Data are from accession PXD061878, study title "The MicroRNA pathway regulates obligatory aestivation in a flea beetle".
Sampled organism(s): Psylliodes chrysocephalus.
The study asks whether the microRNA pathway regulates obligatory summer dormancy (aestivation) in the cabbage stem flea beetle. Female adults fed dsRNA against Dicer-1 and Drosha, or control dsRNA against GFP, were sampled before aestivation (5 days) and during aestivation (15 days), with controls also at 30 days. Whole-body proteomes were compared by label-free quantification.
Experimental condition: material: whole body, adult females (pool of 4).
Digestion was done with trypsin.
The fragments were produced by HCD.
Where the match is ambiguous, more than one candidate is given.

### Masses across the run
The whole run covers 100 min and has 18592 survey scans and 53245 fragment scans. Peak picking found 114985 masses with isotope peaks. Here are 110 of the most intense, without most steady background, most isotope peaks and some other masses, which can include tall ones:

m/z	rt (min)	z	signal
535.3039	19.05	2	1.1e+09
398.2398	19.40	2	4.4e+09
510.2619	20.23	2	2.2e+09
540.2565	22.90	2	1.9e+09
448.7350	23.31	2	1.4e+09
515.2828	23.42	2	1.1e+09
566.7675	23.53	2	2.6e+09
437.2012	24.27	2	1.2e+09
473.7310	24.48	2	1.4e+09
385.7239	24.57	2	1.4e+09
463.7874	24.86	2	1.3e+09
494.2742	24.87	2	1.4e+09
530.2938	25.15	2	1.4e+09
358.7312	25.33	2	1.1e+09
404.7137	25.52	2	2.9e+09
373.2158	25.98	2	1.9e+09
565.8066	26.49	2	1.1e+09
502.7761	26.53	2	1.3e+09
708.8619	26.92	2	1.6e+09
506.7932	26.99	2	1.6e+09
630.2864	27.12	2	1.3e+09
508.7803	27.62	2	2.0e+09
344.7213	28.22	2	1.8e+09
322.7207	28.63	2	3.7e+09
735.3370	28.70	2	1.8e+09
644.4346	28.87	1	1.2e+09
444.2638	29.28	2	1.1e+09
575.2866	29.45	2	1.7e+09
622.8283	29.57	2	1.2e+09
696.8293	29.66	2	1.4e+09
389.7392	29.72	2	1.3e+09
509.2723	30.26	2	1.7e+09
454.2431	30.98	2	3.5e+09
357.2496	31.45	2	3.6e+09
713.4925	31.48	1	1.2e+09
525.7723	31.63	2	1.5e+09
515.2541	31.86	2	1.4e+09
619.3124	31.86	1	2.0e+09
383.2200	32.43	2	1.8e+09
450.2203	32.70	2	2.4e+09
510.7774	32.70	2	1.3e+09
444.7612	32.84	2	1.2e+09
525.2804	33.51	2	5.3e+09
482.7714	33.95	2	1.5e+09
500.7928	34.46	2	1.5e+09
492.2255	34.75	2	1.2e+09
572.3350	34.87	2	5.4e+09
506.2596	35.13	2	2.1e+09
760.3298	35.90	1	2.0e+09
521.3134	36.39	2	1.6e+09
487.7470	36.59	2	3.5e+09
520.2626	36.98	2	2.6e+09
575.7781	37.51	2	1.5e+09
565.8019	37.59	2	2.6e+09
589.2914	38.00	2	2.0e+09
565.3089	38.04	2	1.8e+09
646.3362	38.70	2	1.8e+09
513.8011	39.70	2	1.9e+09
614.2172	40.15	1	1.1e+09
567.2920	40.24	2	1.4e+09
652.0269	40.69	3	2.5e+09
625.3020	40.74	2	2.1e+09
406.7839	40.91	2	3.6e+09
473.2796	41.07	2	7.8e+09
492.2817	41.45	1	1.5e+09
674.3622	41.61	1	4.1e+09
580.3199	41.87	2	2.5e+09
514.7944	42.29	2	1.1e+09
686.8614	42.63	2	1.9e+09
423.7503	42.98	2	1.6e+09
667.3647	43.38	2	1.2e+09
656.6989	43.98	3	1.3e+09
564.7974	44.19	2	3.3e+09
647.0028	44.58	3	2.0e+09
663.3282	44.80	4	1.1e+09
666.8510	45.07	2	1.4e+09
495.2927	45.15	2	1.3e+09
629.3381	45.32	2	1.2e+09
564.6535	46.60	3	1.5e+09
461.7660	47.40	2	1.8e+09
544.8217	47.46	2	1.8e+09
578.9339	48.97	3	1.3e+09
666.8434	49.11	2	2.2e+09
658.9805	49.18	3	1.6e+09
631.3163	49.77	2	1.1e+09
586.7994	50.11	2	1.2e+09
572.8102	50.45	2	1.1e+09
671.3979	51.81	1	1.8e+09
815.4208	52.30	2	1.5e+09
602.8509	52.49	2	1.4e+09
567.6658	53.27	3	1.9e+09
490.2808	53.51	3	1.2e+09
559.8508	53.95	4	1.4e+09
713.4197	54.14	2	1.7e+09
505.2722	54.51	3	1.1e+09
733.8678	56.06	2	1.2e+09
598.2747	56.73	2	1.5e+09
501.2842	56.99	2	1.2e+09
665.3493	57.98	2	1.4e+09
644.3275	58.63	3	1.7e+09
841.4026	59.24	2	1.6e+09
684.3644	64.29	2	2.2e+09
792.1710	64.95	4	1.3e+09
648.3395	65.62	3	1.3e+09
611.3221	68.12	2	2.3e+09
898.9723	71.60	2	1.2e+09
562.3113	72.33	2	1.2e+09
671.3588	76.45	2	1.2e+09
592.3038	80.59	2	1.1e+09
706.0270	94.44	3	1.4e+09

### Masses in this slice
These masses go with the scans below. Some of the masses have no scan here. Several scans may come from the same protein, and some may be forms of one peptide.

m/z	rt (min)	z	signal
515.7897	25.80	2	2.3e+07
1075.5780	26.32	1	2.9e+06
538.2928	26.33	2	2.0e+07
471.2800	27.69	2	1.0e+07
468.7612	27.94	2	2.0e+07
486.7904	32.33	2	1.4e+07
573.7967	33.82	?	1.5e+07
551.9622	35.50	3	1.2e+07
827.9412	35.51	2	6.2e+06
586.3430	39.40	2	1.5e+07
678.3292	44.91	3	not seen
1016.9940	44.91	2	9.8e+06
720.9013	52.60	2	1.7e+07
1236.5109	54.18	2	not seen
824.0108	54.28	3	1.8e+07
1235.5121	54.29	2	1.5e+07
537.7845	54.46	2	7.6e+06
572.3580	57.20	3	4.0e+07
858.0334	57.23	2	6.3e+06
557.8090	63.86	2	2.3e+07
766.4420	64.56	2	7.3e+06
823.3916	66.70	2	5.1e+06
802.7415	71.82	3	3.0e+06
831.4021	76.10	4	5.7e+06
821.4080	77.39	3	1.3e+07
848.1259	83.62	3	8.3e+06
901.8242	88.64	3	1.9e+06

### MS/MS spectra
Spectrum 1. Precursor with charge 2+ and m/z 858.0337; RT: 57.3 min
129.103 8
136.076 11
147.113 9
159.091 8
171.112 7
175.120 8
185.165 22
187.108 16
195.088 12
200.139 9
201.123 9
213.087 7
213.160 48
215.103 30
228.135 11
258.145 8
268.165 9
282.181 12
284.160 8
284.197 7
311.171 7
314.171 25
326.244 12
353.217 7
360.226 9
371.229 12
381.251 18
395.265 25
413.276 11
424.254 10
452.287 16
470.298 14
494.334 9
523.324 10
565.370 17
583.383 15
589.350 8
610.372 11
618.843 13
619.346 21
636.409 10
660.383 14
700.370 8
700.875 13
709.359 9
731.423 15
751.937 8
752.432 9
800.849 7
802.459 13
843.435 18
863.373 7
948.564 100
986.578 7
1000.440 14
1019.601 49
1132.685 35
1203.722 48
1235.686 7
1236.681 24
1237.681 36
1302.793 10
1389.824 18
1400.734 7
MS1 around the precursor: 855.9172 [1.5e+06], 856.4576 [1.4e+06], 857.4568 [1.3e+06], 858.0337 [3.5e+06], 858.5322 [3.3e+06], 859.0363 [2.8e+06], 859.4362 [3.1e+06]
Marked peaks: y1 +K at 147.113, y4 +AAA at 360.226, y6 +HI at 610.372, y9 +PQL at 948.564, y10 +A at 1019.601, y11 +L at 1132.685, y12 +A at 1203.722, y13 +V at 1302.793, y14 +S at 1389.824, b2 +VL at 213.160, b3 +I at 326.244, b4 +S at 413.276, b6 +VA at 583.383, y1-H2O at 129.103, y2-H2O at 200.139, y2-NH3 at 201.123, b4-H2O at 395.265, b5-H2O at 494.334, b6-H2O at 565.370, a2 at 185.165, int(VA) at 171.112, int(SV) at 187.108, int(SVA) at 258.145, int(LAP) at 282.181, int(VAL) at 284.197, int(ALAP) at 353.217, int(ISVA) at 371.229, int(PQLHI) at 589.350, int(PQLHIA) at 660.383
Match: VLISVALAPQLHIAAAK, probability 99%

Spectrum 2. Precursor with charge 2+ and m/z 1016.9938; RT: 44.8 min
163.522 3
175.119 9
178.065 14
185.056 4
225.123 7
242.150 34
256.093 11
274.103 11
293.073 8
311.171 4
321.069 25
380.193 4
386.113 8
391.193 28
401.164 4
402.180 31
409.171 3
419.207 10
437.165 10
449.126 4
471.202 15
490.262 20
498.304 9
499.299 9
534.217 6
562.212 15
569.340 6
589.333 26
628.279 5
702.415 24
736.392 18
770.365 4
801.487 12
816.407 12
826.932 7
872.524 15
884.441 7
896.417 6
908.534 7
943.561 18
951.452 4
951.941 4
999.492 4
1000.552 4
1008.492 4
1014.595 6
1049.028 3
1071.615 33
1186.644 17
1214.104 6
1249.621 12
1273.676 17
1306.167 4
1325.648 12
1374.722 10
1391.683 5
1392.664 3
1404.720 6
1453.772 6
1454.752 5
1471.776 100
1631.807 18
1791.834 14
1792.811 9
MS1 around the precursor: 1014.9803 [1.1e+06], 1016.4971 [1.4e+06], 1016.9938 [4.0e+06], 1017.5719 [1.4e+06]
Marked peaks: y1 +R at 175.119, y3 +SE at 391.193, y4 +V at 490.262, y5 +V at 589.333, y6 +I at 702.415, y7 +V at 801.487, y8 +A at 872.524, y9 +A at 943.561, y10 +A at 1014.595, y11 +G at 1071.615, y12 +D at 1186.644, y13 +S at 1273.676, y14 +T at 1374.722, y15 +P at 1471.776, y15 2+ at 736.392, y16 +C(+57.02) at 1631.807, y16 2+ at 816.407, y17 +C(+57.02) at 1791.834, y17 2+ at 896.417, b2 +LQ at 242.150, b3 +C(+57.02) at 402.180, b4 +C(+57.02) at 562.212, y15-H2O at 1453.772, y15-NH3 at 1454.752, y18-H2O 2+ at 951.452, y18-NH3 2+ at 951.941, b2-NH3 at 225.123, a4 at 534.217, int(C(+57.02)C(+57.02)-CO) at 293.073, int(C(+57.02)C(+57.02)) at 321.069, int(PTSD) at 401.164, int(QC(+57.02)C(+57.02)) at 449.126
Match: LQC(+57.02)C(+57.02)PTSDGAAAVIVVSER, probability 99%

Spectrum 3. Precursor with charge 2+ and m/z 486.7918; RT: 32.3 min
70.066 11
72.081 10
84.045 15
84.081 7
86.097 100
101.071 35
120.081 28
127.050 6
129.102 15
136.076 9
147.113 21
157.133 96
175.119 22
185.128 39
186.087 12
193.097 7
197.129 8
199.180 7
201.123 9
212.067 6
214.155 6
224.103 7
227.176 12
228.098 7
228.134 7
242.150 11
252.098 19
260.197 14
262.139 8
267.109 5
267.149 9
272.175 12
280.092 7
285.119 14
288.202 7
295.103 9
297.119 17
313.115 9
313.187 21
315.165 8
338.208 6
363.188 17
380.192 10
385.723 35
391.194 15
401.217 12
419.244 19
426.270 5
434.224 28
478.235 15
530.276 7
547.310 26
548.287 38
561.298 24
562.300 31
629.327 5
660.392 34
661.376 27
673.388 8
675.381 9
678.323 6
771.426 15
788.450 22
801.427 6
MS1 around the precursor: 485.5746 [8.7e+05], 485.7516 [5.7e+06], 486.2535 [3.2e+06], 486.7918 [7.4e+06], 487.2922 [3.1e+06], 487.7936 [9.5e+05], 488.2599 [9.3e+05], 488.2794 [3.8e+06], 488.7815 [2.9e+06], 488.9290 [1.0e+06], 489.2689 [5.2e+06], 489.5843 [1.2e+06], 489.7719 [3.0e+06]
Marked peaks: y1 +K at 147.113, y2 +D at 262.139, y3 +T at 363.188, y4 +A at 434.224, y5 +L at 547.310, y6 +L at 660.392, y7 +Q at 788.450, b2 +AL at 185.128, b3 +Q at 313.187, b4 +L at 426.270, y1-H2O at 129.102, y5-NH3 at 530.276, y7-NH3 at 771.426, y7-H2O 2+ at 385.723, a2 at 157.133, int(LL-CO) at 199.180, int(LQ-CO) at 214.155, int(LL) at 227.176, int(LQ) at 242.150, imm. Q-NH3 at 84.045, imm. K-NH3 at 84.081, imm. L/I at 86.097, imm. Q at 101.071
Match: ALQLLATDK, probability 99%

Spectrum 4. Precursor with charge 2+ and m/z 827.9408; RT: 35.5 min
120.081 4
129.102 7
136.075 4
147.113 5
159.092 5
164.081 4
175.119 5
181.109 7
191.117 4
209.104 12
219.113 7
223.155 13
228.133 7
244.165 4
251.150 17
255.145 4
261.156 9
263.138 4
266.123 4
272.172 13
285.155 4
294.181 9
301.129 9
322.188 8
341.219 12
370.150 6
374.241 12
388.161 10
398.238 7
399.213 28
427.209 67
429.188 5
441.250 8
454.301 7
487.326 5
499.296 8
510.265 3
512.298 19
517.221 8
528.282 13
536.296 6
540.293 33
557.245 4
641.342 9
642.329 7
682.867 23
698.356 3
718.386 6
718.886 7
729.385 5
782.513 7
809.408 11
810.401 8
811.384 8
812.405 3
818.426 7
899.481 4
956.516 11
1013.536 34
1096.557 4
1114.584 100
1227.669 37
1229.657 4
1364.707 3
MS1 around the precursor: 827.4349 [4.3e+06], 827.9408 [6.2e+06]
Marked peaks: y1 +R at 175.119, y2 +P at 272.172, y4 +NI at 499.296, y6 +TE at 729.385, y9 +GGL at 956.516, y10 +G at 1013.536, y11 +T at 1114.584, y12 +I at 1227.669, y13 2+ +H at 682.867, y14 2+ +A at 718.386, b2 +AF at 219.113, b4 +AH at 427.209, b5 +I at 540.293, b6 +T at 641.342, b7 +G at 698.356, b9 +GG at 812.405, y2-NH3 at 255.145, y8-H2O 2+ at 441.250, a2 at 191.117, a4 at 399.213, a5 at 512.298, prec-H2O 2+ at 818.426, int(AH-CO) at 181.109, int(AH) at 209.104, int(HI-CO) at 223.155, int(NI) at 228.133, int(HI) at 251.150, int(GGGL) at 285.155, int(AHI) at 322.188, imm. F at 120.081, y14 2+ M+1 at 718.886
Match: AFAHITGGGLTENIPR picked at isotope +1, probability 99%

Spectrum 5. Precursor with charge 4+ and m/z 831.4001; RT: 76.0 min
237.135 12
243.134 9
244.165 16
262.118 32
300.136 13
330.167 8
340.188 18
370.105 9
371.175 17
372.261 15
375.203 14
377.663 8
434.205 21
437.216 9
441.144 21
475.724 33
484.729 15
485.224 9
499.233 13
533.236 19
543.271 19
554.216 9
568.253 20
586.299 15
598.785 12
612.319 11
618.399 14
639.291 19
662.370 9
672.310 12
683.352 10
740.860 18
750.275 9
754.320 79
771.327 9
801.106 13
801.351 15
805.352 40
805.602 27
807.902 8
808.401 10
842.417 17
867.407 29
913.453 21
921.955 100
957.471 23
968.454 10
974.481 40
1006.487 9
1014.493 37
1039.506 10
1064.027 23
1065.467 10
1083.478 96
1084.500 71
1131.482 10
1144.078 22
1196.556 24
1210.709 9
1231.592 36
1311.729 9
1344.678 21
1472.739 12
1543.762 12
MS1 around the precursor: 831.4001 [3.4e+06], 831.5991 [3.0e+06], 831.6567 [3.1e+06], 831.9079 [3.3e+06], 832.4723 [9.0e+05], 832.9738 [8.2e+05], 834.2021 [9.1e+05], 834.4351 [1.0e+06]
Marked peaks: y4 at 543.271, y5 +E at 672.310, y7 +GI at 842.417, y8 +A at 913.453, y11 +FGN at 1231.592, y12 +L at 1344.678, y13 +Q at 1472.739, y14 +A at 1543.762, y15 2+ +A at 807.902, y17 2+ +PM at 921.955, y18 2+ +A at 957.471, y19 2+ +N at 1014.493, y20 2+ +V at 1064.027, b2 +HV at 237.135, b4 +EA at 437.216, b5 +M at 568.253, b6 +A at 639.291, b7 +D at 754.320, b7 2+ at 377.663, b8 +L at 867.407, b8 2+ at 434.205, b9 +T at 968.454, b9 2+ at 484.729, b10 +D at 1083.478, b11 +I at 1196.556, b11 2+ at 598.785, b14 2+ +VNA at 740.860, b9-H2O 2+ at 475.724, b10-H2O at 1065.467, b10-H2O 2+ at 533.236, int(IE) at 243.134, int(APM) at 300.136, int(DLT) at 330.167, int(APMA) at 371.175, int(PMAAQ) at 499.233, int(PMAAQL) at 612.319, y15 2+ M+1 at 808.401
Match: HVEAMADLTDIVNAPMAAQLFGNAGIEHMQK, probability 90%

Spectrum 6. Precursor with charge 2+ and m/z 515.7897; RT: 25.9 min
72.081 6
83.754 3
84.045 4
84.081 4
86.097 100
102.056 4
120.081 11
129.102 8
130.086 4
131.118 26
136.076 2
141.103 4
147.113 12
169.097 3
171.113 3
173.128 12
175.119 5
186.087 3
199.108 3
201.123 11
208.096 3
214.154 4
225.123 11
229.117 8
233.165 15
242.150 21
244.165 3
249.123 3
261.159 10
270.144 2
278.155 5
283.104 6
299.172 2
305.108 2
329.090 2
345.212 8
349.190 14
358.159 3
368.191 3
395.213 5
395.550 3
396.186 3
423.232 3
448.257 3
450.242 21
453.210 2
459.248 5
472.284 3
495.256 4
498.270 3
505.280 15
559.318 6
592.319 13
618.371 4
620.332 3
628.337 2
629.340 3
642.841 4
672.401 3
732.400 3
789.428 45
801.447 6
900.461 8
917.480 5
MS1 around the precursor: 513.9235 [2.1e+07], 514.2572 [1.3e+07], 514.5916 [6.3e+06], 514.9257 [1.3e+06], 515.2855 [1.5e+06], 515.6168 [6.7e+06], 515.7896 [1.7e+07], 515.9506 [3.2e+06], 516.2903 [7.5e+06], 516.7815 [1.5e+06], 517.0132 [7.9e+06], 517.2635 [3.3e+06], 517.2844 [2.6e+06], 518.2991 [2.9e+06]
Marked peaks: y1 +K at 147.113, y2 +M at 278.155, y3 +A at 349.190, y4 +V at 448.257, y5 +G at 505.280, y6 +L at 618.371, y7 +N at 732.400, y8 +G at 789.428, y8 2+ at 395.213, y9 +Q at 917.480, y9 2+ at 459.248, b2 +IQ at 242.150, b3 +G at 299.172, y1-H2O at 129.102, y1-NH3 at 130.086, y9-NH3 at 900.461, b2-NH3 at 225.123, b4-NH3 at 396.186, a2 at 214.154, int(LG) at 171.113, int(QG) at 186.087, imm. V at 72.081, imm. Q-NH3 at 84.045, imm. K-NH3 at 84.081, imm. L/I at 86.097
Match: IQGNLGVAMK, probability 99%

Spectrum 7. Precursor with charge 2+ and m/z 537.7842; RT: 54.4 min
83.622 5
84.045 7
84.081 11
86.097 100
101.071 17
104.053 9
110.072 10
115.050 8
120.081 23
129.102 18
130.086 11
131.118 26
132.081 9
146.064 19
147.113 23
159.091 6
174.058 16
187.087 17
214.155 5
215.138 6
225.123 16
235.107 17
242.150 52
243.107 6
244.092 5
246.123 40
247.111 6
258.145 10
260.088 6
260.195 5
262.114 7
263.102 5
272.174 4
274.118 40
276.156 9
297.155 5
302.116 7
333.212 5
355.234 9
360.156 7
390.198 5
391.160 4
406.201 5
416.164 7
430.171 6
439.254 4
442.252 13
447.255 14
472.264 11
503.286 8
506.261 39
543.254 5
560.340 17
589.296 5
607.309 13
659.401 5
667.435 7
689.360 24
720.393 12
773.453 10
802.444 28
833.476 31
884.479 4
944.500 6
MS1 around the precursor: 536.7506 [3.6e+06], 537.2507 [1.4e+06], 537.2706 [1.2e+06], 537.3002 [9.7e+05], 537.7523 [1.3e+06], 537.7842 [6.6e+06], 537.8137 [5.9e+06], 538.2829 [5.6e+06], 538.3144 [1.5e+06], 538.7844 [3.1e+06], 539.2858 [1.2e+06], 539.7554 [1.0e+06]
Marked peaks: y1 +K at 147.113, y3 +SV at 333.212, y4 +N at 447.255, y5 +I at 560.340, y7 +NV at 773.453, b1 +(+42.01)-M at 174.058, b2 +Q at 302.116, b3 +N at 416.164, y1-H2O at 129.102, y1-NH3 at 130.086, y8-NH3 at 884.479, y8-H2O 2+ at 442.252, a1 at 146.064, a2 at 274.118, imm. Q-NH3 at 84.045, imm. K-NH3 at 84.081, imm. L/I at 86.097, imm. Q at 101.071, imm. M at 104.053
Match: (+42.01)-MQNVINSVK, probability 99%
Probable second peptide in the scan: LQLLTPFDK (2+), giving b2 at 242.150, b3 at 355.234, y4 at 506.261, y5 at 607.309, y6 at 720.393, y7 at 833.476

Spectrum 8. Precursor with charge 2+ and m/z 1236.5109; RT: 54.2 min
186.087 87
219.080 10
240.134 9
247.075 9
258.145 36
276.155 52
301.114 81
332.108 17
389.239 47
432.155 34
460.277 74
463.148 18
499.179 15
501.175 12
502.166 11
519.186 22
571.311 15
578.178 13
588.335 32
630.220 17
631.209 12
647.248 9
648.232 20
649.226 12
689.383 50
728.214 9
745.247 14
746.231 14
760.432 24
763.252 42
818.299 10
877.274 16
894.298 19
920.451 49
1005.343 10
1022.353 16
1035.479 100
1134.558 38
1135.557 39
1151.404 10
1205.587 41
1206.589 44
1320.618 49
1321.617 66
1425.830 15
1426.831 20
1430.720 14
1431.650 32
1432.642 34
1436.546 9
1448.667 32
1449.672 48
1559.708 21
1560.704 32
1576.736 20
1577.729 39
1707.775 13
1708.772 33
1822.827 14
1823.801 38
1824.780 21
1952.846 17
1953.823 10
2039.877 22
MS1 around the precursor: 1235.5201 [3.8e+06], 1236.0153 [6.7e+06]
Marked peaks: y2 +EK at 276.155, y3 +I at 389.239, y4 +A at 460.277, y5 +Q at 588.335, y6 +T at 689.383, y7 +A at 760.432, y8 +C(+57.02) at 920.451, y9 +D at 1035.479, y10 +V at 1134.558, y11 +A at 1205.587, y12 +D at 1320.618, y13 +Q at 1448.667, y14 +Q at 1576.736, y15 +M at 1707.775, b2 +NA at 186.087, b3 +D at 301.114, b4 +M at 432.155, b5 +S at 519.186, b6 +E at 648.232, b7 +D at 763.252, b8 +M at 894.298, b9 +Q at 1022.353, y2-H2O at 258.145, y5-NH3 at 571.311, y13-NH3 at 1431.650, y14-NH3 at 1559.708, b5-H2O at 501.175, b5-NH3 at 502.166, b6-H2O at 630.220, b6-NH3 at 631.209, b7-H2O at 745.247, b7-NH3 at 746.231, b8-NH3 at 877.274, b9-NH3 at 1005.343, int(MS) at 219.080, int(DM) at 247.075, int(SED) at 332.108, int(DMSE) at 463.148, y10 M+1 at 1135.557, y11 M+1 at 1206.589, y12 M+1 at 1321.617, y13-NH3 M+1 at 1432.642, y13 M+1 at 1449.672, y14-NH3 M+1 at 1560.704, y14 M+1 at 1577.729, y15 M+1 at 1708.772
Match: NADMSEDMQQDAVDC(+57.02)ATQAIEK picked at isotope +2, probability 70% or NADMSEDMQQ(+0.98)DAVDC(+57.02)ATQAIEK picked at isotope +1, probability 25%

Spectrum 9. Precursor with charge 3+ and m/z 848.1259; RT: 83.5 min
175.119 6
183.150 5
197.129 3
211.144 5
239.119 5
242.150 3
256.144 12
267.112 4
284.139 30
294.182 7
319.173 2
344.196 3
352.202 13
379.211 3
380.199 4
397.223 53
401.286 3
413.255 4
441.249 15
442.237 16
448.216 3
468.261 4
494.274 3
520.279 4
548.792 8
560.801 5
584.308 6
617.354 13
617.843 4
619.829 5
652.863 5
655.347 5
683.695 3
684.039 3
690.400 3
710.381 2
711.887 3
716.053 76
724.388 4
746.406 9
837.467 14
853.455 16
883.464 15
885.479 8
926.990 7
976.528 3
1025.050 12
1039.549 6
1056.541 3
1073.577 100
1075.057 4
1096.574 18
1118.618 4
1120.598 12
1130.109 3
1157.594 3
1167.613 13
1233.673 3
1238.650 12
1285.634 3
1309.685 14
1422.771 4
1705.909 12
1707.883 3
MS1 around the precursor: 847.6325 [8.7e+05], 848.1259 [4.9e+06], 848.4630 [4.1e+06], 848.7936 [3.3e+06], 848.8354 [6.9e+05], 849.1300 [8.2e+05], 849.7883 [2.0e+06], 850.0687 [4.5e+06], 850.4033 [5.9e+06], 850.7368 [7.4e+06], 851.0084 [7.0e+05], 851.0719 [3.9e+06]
Marked peaks: y1 +R at 175.119, y3 +LL at 401.286, y6 +ESE at 746.406, y7 +H at 883.464, y7 2+ at 442.237, y9 +GV at 1039.549, y9 2+ at 520.279, y10 +G at 1096.574, y10 2+ at 548.792, y11 +A at 1167.613, y11 2+ at 584.308, y12 +A at 1238.650, y12 2+ at 619.829, y13 +A at 1309.685, y13 2+ at 655.347, y14 +L at 1422.771, y14 2+ at 711.887, y16 +PW at 1705.909, y16 2+ at 853.455, y17 2+ +F at 926.990, y18 2+ +V at 976.528, y19 2+ +P at 1025.050, y20 2+ +P at 1073.577, y20 3+ at 716.053, y21 2+ +I at 1130.109, b2 +WP at 284.139, b3 +I at 397.223, b4 +P at 494.274, b6 +PV at 690.400, b7 +F at 837.467, b9 +PW at 1120.598, b10 +L at 1233.673, b3-H2O at 379.211, a2 at 256.144, int(PI-CO) at 183.150, int(PV) at 197.129, int(PI) at 211.144, int(PPV) at 294.182, int(PVF) at 344.196, int(PPVF) at 441.249, int(PWLA) at 468.261
Match: WPIPPVFPWLAAAGGVHESELLR, probability 99%

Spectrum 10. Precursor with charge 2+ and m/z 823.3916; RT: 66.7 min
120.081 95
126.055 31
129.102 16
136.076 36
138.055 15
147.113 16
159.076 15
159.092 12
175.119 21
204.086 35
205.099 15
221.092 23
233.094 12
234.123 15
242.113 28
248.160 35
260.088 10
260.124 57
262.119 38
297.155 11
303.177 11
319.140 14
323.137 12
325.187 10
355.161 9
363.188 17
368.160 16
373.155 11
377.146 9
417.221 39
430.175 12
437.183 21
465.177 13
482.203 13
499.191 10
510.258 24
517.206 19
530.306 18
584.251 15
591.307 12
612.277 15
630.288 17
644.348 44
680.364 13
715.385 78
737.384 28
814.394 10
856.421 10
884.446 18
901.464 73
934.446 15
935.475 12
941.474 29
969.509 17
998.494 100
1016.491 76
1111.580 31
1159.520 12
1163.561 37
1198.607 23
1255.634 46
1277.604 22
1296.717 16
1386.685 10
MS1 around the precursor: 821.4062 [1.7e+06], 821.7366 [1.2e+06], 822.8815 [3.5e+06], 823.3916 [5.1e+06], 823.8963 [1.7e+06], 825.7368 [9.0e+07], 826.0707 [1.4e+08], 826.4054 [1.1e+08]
Marked peaks: y1 +K at 147.113, y2 +T at 248.160, y3 +D at 363.188, y4 +F at 510.258, y6 +GL at 680.364, y7 +G at 737.384, y8 +F at 884.446, y9 +G at 941.474, y10 +G at 998.494, y11 +L at 1111.580, y12 +S at 1198.607, y13 +G at 1255.634, y14 +M at 1386.685, b2 +TG at 159.076, b3 +T at 260.124, y1-H2O at 129.102, b3-H2O at 242.113, b4-H2O at 373.155, b5-H2O at 430.175, b6-H2O at 517.206, b7-H2O at 630.288, prec-H2O 2+ at 814.394, int(GF) at 205.099, int(TM) at 233.094, int(GGF) at 262.119, int(GGFG) at 319.140, imm. F at 120.081
Match: TGTMGSLGGFGGLFDTK, probability 90%

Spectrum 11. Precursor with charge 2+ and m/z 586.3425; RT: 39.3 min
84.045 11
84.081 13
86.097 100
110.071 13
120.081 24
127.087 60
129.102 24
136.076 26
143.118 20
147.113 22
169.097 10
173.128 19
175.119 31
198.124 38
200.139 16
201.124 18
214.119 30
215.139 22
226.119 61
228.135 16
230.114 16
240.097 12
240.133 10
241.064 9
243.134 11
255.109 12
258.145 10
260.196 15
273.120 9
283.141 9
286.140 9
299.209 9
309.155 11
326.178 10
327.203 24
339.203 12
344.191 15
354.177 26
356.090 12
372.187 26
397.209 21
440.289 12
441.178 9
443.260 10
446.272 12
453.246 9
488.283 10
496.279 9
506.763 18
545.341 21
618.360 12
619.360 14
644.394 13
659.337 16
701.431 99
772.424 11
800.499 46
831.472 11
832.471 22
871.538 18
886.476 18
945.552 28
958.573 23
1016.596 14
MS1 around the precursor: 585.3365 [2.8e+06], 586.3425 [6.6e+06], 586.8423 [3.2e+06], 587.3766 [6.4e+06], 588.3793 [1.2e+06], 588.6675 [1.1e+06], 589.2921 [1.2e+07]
Marked peaks: y1 +R at 175.119, y4 +LAS at 446.272, y5 +V at 545.341, y7 +GV at 701.431, y8 +V at 800.499, y9 +A at 871.538, y10 +S at 958.573, b3 +GGV at 214.119, b5 +SA at 372.187, b4-H2O at 283.141, b5-H2O at 354.177, b6-H2O at 453.246, a5 at 344.191, int(AVG) at 228.135, int(VSA-H2O) at 240.133, int(VSA) at 258.145, int(AVGV) at 327.203, imm. L/I at 86.097
Match: GGVSAVGVVLASR, probability 99%

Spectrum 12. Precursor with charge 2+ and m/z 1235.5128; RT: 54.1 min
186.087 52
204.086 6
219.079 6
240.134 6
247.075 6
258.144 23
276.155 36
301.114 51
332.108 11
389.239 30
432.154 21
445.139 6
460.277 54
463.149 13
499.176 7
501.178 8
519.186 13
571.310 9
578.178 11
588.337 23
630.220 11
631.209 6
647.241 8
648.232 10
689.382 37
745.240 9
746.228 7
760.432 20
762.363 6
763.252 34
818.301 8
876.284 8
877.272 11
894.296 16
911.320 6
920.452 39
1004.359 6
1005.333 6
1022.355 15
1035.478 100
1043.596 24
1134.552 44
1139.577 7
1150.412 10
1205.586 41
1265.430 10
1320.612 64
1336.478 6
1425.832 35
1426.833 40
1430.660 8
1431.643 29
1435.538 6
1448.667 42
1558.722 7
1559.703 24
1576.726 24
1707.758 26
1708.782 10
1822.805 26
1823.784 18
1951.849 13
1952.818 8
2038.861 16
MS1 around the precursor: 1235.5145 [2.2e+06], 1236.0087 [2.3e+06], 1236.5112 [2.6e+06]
Marked peaks: y2 +EK at 276.155, y3 +I at 389.239, y4 +A at 460.277, y5 +Q at 588.337, y6 +T at 689.382, y8 +C(+57.02)A at 920.452, y9 +D at 1035.478, y10 +V at 1134.552, y11 +A at 1205.586, y12 +D at 1320.612, y13 +Q at 1448.667, y14 +Q at 1576.726, y15 +M at 1707.758, y16 +D at 1822.805, y17 +E at 1951.849, y18 +S at 2038.861, b2 +NA at 186.087, b3 +D at 301.114, b4 +M at 432.154, b5 +S at 519.186, b6 +E at 648.232, b7 +D at 763.252, b8 +M at 894.296, b9 +Q at 1022.355, b10 +Q at 1150.412, b11 +D at 1265.430, b12 +A at 1336.478, b13 +V at 1435.538, y2-H2O at 258.144, y5-NH3 at 571.310, y13-H2O at 1430.660, y13-NH3 at 1431.643, y14-H2O at 1558.722, y14-NH3 at 1559.703, b5-H2O at 501.178, b6-H2O at 630.220, b6-NH3 at 631.209, b7-H2O at 745.240, b7-NH3 at 746.228, b8-H2O at 876.284, b8-NH3 at 877.272, b9-NH3 at 1005.333, int(MS) at 219.079, int(DM) at 247.075, int(SED) at 332.108, int(DMSE) at 463.149
Match: NADMSEDMQQDAVDC(+57.02)ATQAIEK, probability 98%

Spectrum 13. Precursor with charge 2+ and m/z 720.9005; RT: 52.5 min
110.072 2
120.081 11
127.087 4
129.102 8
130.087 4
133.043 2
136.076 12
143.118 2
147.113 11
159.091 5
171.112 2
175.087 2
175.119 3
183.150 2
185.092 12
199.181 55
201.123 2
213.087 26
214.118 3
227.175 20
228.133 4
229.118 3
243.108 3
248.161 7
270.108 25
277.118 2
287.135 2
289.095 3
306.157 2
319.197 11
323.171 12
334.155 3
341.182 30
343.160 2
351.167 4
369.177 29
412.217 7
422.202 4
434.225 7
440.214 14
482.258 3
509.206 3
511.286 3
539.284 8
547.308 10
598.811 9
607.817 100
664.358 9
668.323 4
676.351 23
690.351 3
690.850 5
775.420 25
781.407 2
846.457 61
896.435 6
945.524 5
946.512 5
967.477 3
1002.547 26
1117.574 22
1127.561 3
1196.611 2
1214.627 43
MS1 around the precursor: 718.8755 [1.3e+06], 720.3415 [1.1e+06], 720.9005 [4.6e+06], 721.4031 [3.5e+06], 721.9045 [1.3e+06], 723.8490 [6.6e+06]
Marked peaks: y1 +K at 147.113, y2 +T at 248.161, y3 +A at 319.197, y4 +D at 434.225, y5 +L at 547.308, y6 +E at 676.351, y7 +V at 775.420, y8 +A at 846.457, y9 +V at 945.524, y10 +G at 1002.547, y11 +D at 1117.574, y12 +P at 1214.627, y12 2+ at 607.817, y13 2+ +L at 664.358, b2 +IL at 227.175, y1-H2O at 129.102, y1-NH3 at 130.087, y12-H2O at 1196.611, y12-H2O 2+ at 598.811, a2 at 199.181, int(VA-CO) at 143.118, int(VA) at 171.112, int(PD-CO) at 185.092, int(VE-CO) at 201.123, int(PD) at 213.087, int(GVA) at 228.133, int(VE) at 229.118, int(PDG) at 270.108, int(DGVA) at 343.160, int(PDGV) at 369.177, int(PDGVA) at 440.214, int(PDGVAV) at 539.284
Match: ILPDGVAVELDATK, probability 99%

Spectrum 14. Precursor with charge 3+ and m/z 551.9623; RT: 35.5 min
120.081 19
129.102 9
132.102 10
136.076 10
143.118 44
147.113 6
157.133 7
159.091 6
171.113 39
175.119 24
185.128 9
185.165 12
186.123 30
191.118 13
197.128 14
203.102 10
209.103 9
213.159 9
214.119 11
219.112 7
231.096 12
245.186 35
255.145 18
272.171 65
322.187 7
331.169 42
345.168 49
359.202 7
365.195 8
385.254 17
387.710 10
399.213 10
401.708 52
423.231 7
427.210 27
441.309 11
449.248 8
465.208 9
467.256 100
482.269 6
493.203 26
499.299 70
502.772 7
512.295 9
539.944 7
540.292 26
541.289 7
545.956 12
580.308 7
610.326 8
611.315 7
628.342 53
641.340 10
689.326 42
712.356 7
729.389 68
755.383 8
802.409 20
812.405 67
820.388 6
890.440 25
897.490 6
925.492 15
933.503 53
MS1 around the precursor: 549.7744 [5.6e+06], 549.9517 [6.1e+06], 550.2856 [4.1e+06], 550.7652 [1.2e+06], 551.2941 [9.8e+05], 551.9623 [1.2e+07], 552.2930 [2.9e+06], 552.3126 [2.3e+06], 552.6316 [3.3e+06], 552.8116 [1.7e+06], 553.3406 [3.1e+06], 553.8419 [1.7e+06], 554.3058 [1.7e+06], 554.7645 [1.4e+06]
Marked peaks: y1 +R at 175.119, y2 +P at 272.171, y3 +I at 385.254, y4 +N at 499.299, y5 +E at 628.342, y6 +T at 729.389, y6 2+ at 365.195, b2 +AF at 219.112, b4 +AH at 427.210, b5 +I at 540.292, b6 +T at 641.340, b8 +GG at 755.383, b9 +G at 812.405, b10 +L at 925.492, y2-NH3 at 255.145, y4-NH3 at 482.269, y5-H2O at 610.326, y5-NH3 at 611.315, y6-NH3 at 712.356, a2 at 191.118, a4 at 399.213, a5 at 512.295, a10 at 897.490, prec-H2O 3+ at 545.956, int(GL-CO) at 143.118, int(GL) at 171.113, int(TE-CO) at 203.102, int(AH) at 209.103, int(TE) at 231.096, int(AHI) at 322.187, imm. F at 120.081
Match: AFAHITGGGLTENIPR, probability 99%

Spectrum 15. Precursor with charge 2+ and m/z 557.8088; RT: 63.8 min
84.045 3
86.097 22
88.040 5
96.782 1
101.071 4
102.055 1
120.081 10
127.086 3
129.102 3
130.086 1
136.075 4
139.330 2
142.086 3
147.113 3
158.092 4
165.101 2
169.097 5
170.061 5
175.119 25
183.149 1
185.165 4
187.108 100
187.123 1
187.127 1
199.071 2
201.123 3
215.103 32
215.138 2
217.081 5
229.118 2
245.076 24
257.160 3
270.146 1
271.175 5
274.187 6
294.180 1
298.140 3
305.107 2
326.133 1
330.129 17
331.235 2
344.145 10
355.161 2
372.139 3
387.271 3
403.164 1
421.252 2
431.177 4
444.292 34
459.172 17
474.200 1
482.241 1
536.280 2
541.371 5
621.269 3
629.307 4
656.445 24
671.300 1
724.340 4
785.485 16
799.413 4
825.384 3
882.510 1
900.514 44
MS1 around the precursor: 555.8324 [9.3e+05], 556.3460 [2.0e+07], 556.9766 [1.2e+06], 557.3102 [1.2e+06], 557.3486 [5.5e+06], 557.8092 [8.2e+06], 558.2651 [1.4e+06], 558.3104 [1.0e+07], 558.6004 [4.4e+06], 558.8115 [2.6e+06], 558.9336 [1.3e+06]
Marked peaks: y1 +R at 175.119, y2 +V at 274.187, y3 +L at 387.271, y4 +G at 444.292, y6 +VL at 656.445, y7 +E at 785.485, y8 +D at 900.514, b2 +DV at 215.103, b3 +D at 330.129, b4 +E at 459.172, y1-NH3 at 158.092, y2-NH3 at 257.160, y8-H2O at 882.510, a1 at 88.040, a2 at 187.108, a4 at 431.177, int(EV-CO) at 201.123, int(DE-CO) at 217.081, int(EV) at 229.118, int(DE) at 245.076, int(VDE-H2O) at 326.133, int(VDE) at 344.145, imm. E-H2O at 84.045, imm. L/I at 86.097, imm. E at 102.055
Match: DVDEVLGLVR, probability 99%
Probable second peptide in the scan: FC(+57.02)ELAVQTGMDVFR (3+), giving y3 at 421.252, y4 at 536.280, b5 at 621.269, y6 at 724.340

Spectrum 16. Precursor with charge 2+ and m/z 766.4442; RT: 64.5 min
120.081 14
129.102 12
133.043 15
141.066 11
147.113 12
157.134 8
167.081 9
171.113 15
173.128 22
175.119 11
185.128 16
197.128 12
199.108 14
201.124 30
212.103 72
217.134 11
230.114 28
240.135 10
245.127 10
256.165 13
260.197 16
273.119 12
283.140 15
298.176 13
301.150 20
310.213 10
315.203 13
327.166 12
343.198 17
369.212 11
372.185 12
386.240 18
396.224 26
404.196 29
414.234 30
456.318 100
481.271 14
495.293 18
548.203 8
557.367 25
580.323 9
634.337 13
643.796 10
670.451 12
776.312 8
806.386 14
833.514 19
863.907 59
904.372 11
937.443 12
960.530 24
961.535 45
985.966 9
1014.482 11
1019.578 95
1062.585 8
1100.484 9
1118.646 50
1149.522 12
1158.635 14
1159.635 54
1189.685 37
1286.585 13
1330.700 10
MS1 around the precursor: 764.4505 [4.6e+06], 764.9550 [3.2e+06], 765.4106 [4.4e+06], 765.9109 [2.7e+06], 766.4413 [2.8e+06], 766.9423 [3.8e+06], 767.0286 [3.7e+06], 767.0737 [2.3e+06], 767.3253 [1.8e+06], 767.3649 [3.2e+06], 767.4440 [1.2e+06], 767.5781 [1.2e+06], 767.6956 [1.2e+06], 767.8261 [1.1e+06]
Marked peaks: y1 +K at 147.113, y2 +L at 260.197, y4 +PV at 456.318, y5 +T at 557.367, y6 +L at 670.451, y7 +Y at 833.514, y9 +GE at 1019.578, y10 +V at 1118.646, y11 +A at 1189.685, b3 +GTA at 230.114, b4 +L at 343.198, b5 +A at 414.234, y1-H2O at 129.102, b2-H2O at 141.066, b3-H2O at 212.103, b5-H2O at 396.224, b6-H2O at 495.293, a4 at 315.203, a5 at 386.240, int(AL-CO) at 157.134, int(AV) at 171.113, int(AL) at 185.128, int(PV) at 197.128, int(TP) at 199.108, int(ALA) at 256.165, int(TPV) at 298.176, int(PVL) at 310.213
Match: GTALAVGEYLTPVLK, probability 99%

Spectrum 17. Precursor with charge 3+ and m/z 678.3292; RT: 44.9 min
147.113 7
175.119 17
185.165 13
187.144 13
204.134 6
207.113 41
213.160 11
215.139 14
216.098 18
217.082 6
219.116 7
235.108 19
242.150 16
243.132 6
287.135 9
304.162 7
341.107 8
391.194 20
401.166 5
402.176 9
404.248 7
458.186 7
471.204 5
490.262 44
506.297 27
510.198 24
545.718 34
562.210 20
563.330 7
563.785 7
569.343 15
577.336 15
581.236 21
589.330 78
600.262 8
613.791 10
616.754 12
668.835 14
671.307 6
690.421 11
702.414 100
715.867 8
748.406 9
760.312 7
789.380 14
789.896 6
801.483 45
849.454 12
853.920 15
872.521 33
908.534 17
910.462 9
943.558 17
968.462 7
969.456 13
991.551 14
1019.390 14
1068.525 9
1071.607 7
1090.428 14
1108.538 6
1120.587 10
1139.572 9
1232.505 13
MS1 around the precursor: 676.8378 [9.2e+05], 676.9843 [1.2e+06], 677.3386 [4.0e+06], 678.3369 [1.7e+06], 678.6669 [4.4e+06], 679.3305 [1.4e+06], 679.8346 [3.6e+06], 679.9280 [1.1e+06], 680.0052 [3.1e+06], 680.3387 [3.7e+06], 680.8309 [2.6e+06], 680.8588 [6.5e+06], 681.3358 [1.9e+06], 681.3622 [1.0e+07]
Same neutral mass as scan 2, in a different charge state and at about the same time. Recurring here: that scan's y3, y4, y5, y6, y7, y8, y9 and y11.
Marked peaks: y1 +R at 175.119, y2 +E at 304.162, y3 +S at 391.194, y4 +V at 490.262, y5 +V at 589.330, y6 +I at 702.414, y7 +V at 801.483, y8 +A at 872.521, y9 +A at 943.558, y11 +GA at 1071.607, b2 +LQ at 242.150, b3 +C(+57.02) at 402.176, b4 +C(+57.02) at 562.210, b6 +PT at 760.312, b9 +SDG at 1019.390, b10 +A at 1090.428, b12 +AA at 1232.505, y2-NH3 at 287.135, int(VI-CO) at 185.165, int(VI) at 213.160, int(SE) at 217.082, int(PTSD) at 401.166, int(PTSDG) at 458.186
Match: LQC(+57.02)C(+57.02)PTSDGAAAVIVVSER, probability 99%

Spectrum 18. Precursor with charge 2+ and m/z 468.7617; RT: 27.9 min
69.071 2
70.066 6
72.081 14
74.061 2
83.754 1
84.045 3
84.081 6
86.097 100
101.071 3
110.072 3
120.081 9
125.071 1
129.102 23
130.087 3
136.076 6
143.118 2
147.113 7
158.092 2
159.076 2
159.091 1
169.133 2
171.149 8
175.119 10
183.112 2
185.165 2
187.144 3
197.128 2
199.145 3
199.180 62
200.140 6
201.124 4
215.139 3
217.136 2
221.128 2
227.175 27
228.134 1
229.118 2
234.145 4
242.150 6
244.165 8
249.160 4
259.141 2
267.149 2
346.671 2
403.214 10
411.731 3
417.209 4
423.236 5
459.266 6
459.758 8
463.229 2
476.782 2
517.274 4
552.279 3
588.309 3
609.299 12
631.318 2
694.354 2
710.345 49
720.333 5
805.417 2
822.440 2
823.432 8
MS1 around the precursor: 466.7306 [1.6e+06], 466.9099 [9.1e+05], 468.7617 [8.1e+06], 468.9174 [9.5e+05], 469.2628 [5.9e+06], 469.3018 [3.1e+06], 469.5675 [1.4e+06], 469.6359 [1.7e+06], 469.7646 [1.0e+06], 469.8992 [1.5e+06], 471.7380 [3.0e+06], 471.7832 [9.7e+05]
Marked peaks: y1 +R at 175.119, y3 +FT at 423.236, y4 +E at 552.279, y5 +G at 609.299, y6 +T at 710.345, y7 +L at 823.432, b2 +IL at 227.175, y1-NH3 at 158.092, y2-NH3 at 259.141, y6-H2O 2+ at 346.671, y7-H2O at 805.417, y7-H2O 2+ at 403.214, a2 at 199.180, prec-H2O 2+ at 459.758, int(TG) at 159.076, int(LT-CO) at 187.144, int(LT-H2O) at 197.128, int(LT) at 215.139, imm. T at 74.061, imm. E-H2O at 84.045, imm. L/I at 86.097, imm. F at 120.081
Match: ILTGEFTR, probability 99%

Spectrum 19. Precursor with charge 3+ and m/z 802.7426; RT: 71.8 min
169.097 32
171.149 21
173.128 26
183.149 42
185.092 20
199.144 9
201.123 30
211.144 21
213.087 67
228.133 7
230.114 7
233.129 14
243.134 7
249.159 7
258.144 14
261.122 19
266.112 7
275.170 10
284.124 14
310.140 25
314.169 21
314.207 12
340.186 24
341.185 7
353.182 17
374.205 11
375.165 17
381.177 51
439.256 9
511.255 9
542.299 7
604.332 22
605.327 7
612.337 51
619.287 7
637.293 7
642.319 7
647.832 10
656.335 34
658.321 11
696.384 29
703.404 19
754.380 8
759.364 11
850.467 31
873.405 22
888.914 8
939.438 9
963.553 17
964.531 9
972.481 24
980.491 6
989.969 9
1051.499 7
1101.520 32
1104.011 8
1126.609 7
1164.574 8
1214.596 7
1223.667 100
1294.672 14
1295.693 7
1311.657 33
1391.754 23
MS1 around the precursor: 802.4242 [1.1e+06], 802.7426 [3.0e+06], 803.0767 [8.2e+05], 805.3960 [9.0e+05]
Marked peaks: -
Match: not identified

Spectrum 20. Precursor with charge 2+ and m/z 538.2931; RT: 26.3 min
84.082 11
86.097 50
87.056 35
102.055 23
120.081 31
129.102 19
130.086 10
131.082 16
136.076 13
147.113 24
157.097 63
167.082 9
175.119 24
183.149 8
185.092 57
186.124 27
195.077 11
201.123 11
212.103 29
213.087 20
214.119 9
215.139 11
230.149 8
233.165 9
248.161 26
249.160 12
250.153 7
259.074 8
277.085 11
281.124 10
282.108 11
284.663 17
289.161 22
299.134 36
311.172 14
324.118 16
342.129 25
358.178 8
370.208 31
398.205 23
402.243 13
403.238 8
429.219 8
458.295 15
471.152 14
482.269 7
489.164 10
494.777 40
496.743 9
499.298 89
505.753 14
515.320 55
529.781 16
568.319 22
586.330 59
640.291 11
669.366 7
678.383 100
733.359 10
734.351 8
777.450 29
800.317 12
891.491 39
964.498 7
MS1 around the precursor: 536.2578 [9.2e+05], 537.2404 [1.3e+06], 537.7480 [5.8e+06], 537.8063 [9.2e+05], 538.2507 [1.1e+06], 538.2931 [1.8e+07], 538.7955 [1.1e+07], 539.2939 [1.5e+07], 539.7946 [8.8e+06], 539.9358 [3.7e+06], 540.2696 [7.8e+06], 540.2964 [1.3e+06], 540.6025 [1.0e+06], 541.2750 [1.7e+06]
Marked peaks: y1 +K at 147.113, y2 +T at 248.161, y4 +PL at 458.295, y5 +G at 515.320, y6 +Y at 678.383, y7 +V at 777.450, y8 +N at 891.491, y9 2+ +P at 494.777, b2 +SP at 185.092, b3 +N at 299.134, b4 +V at 398.205, y1-H2O at 129.102, y1-NH3 at 130.086, y2-H2O at 230.149, y5-H2O 2+ at 249.160, b2-H2O at 167.082, b3-H2O at 281.124, b3-NH3 at 282.108, a2 at 157.097, a4 at 370.208, prec-NH3 2+ at 529.781, int(NV-CO) at 186.124, int(PN) at 212.103, int(NV) at 214.119, int(LT) at 215.139, int(PNV) at 311.172, imm. K-NH3 at 84.082, imm. L/I at 86.097, imm. N at 87.056, imm. Y at 136.076
Match: SPNVYGPLTK, probability 99%

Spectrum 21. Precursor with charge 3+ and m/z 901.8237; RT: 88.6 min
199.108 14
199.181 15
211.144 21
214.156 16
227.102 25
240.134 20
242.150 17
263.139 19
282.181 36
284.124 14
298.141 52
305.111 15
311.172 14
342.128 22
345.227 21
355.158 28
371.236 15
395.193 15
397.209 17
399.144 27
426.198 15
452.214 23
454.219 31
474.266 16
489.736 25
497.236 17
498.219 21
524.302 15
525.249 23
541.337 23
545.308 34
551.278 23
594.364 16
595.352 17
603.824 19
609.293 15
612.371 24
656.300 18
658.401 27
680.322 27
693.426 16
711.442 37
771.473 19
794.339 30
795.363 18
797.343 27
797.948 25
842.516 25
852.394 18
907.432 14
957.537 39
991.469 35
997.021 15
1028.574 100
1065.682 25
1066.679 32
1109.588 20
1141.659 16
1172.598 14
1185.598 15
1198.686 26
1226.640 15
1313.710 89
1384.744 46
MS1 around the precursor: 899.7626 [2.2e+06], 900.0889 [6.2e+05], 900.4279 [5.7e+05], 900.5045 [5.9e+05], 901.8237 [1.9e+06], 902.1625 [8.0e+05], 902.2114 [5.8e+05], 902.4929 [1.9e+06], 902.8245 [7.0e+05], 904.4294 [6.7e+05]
Marked peaks: y3 +GIR at 345.227, y4 +E at 474.266, y5 +A at 545.308, y6 +L at 658.401, y7 +L at 771.473, y8 +A at 842.516, y9 +D at 957.537, y10 +A at 1028.574, y11 +I at 1141.659, y12 +G at 1198.686, y13 +N(+0.98) at 1313.710, y14 +A at 1384.744, y16 2+ +PL at 797.948, y20 2+ at 997.021, b2 +QI at 242.150, b5 +SLV at 541.337, b6 +A at 612.371, b7 +V at 711.442, b11 at 1109.588, b3-H2O at 311.172, b5-NH3 at 524.302, b6-H2O at 594.364, b6-NH3 at 595.352, b7-H2O at 693.426, a2 at 214.156, int(PE-CO) at 199.108, int(PL) at 211.144, int(PE) at 227.102, int(PLA) at 282.181, int(GPE) at 284.124, int(PED) at 342.128, int(DPLA) at 397.209
Match: QISLVAVGPEDPLAN(+0.98)GIADALLAEGIR, probability 99%

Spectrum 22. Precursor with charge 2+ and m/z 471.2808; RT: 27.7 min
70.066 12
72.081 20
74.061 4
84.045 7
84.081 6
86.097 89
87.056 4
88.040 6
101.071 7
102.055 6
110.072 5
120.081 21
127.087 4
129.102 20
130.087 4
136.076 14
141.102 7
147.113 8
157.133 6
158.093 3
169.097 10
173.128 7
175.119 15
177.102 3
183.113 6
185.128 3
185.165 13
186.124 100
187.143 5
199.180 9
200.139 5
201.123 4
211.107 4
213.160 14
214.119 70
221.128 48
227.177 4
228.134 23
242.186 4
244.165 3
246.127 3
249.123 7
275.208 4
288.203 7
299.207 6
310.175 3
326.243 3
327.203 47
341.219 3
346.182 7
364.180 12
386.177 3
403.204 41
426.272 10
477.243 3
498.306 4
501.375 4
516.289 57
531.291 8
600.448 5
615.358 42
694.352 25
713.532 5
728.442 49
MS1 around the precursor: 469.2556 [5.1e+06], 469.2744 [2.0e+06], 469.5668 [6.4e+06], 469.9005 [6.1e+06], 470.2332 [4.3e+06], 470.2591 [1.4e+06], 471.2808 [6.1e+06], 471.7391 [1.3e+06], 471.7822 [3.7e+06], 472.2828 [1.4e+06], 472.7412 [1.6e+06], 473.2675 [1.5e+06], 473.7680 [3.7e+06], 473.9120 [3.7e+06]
Marked peaks: y1 +R at 175.119, y4 +GGG at 346.182, y5 +G at 403.204, y6 +I at 516.289, y7 +V at 615.358, y8 +L at 728.442, b2 +NV at 214.119, b3 +L at 327.203, b4 +V at 426.272, y1-NH3 at 158.093, y5-NH3 at 386.177, b3-NH3 at 310.175, a1 at 87.056, a2 at 186.124, a3 at 299.207, int(VL-CO) at 185.165, int(VL) at 213.160, int(IGG) at 228.134, int(LVI) at 326.243, imm. V at 72.081, imm. L/I at 86.097
Match: NVLVIGGGGR, probability 99%

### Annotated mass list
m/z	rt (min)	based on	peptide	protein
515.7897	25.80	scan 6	IQGNLGVAMK	Sterol carrier protein 2 (A0A9P0CAQ4)
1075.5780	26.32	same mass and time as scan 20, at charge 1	SPNVYGPLTK	Sterol carrier protein 2 (A0A9P0CAQ4)
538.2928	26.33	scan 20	SPNVYGPLTK	Sterol carrier protein 2 (A0A9P0CAQ4)
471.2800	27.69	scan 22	NVLVIGGGGR	Trifunctional purine biosynthetic protein adenosine-3 (A0A9P0CQ12)
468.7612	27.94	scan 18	ILTGEFTR	Trifunctional purine biosynthetic protein adenosine-3 (A0A9P0CQ12)
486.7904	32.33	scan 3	ALQLLATDK	Trifunctional purine biosynthetic protein adenosine-3 (A0A9P0CQ12)
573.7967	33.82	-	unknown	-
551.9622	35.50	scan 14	AFAHITGGGLTENIPR	Trifunctional purine biosynthetic protein adenosine-3 (A0A9P0CQ12)
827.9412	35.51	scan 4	AFAHITGGGLTENIPR picked at isotope +1	Trifunctional purine biosynthetic protein adenosine-3 (A0A9P0CQ12)
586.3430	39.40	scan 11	GGVSAVGVVLASR	Trifunctional purine biosynthetic protein adenosine-3 (A0A9P0CQ12)
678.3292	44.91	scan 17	LQC(+57.02)C(+57.02)PTSDGAAAVIVVSER	Sterol carrier protein 2 (A0A9P0CAQ4)
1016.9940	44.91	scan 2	LQC(+57.02)C(+57.02)PTSDGAAAVIVVSER	Sterol carrier protein 2 (A0A9P0CAQ4)
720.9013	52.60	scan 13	ILPDGVAVELDATK	Trifunctional purine biosynthetic protein adenosine-3 (A0A9P0CQ12)
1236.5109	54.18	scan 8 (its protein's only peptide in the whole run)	NADMSEDMQQDAVDC(+57.02)ATQAIEK picked at isotope +2 (uncertain)	Dynein light chain (A0A9P0G760) (rests on one peptide)
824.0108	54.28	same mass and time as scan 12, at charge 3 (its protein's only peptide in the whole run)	NADMSEDMQQDAVDC(+57.02)ATQAIEK	Dynein light chain (A0A9P0G760) (rests on one peptide)
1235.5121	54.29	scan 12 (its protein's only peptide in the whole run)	NADMSEDMQQDAVDC(+57.02)ATQAIEK	Dynein light chain (A0A9P0G760) (rests on one peptide)
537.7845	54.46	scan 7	(+42.01)-MQNVINSVK	Ubiquitin-like-conjugating enzyme ATG3 (A0A9P0CQQ3)
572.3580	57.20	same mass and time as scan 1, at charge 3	VLISVALAPQLHIAAAK	Trifunctional purine biosynthetic protein adenosine-3 (A0A9P0CQ12)
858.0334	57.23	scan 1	VLISVALAPQLHIAAAK	Trifunctional purine biosynthetic protein adenosine-3 (A0A9P0CQ12)
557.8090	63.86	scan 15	DVDEVLGLVR	Trifunctional purine biosynthetic protein adenosine-3 (A0A9P0CQ12)
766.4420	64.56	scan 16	GTALAVGEYLTPVLK	Ubiquitin-like-conjugating enzyme ATG3 (A0A9P0CQQ3)
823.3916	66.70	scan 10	TGTMGSLGGFGGLFDTK	Trifunctional purine biosynthetic protein adenosine-3 (A0A9P0CQ12)
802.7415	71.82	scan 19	unknown	-
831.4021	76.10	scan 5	HVEAMADLTDIVNAPMAAQLFGNAGIEHMQK	Sterol carrier protein 2 (A0A9P0CAQ4)
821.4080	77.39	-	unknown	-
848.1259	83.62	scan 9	WPIPPVFPWLAAAGGVHESELLR	Trifunctional purine biosynthetic protein adenosine-3 (A0A9P0CQ12)
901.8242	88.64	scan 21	QISLVAVGPEDPLAN(+0.98)GIADALLAEGIR	Trifunctional purine biosynthetic protein adenosine-3 (A0A9P0CQ12)

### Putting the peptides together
- Scans 1, 3, 4, 9, 10, 11, 13, 14, 15, 18, 21 and 22: 11 peptides of Trifunctional purine biosynthetic protein adenosine-3 (PSYICH_LOCUS6474, A0A9P0CQ12). These scans cover residues 4-13, 66-92, 330-342, 387-403, 466-482, 679-731, 747-756, 895-902 and 984-992 of its 1004 residues.
- Scans 2, 5, 6, 17 and 20: 4 peptides of Sterol carrier protein 2 (PSYICH_LOCUS1691, A0A9P0CAQ4). These scans cover residues 131-161, 200-228 and 513-522 of its 541 residues.
- Scans 7 and 16: 2 peptides of Ubiquitin-like-conjugating enzyme ATG3 (PSYICH_LOCUS5057, A0A9P0CQQ3). These scans cover residues 1-24 of its 314 residues.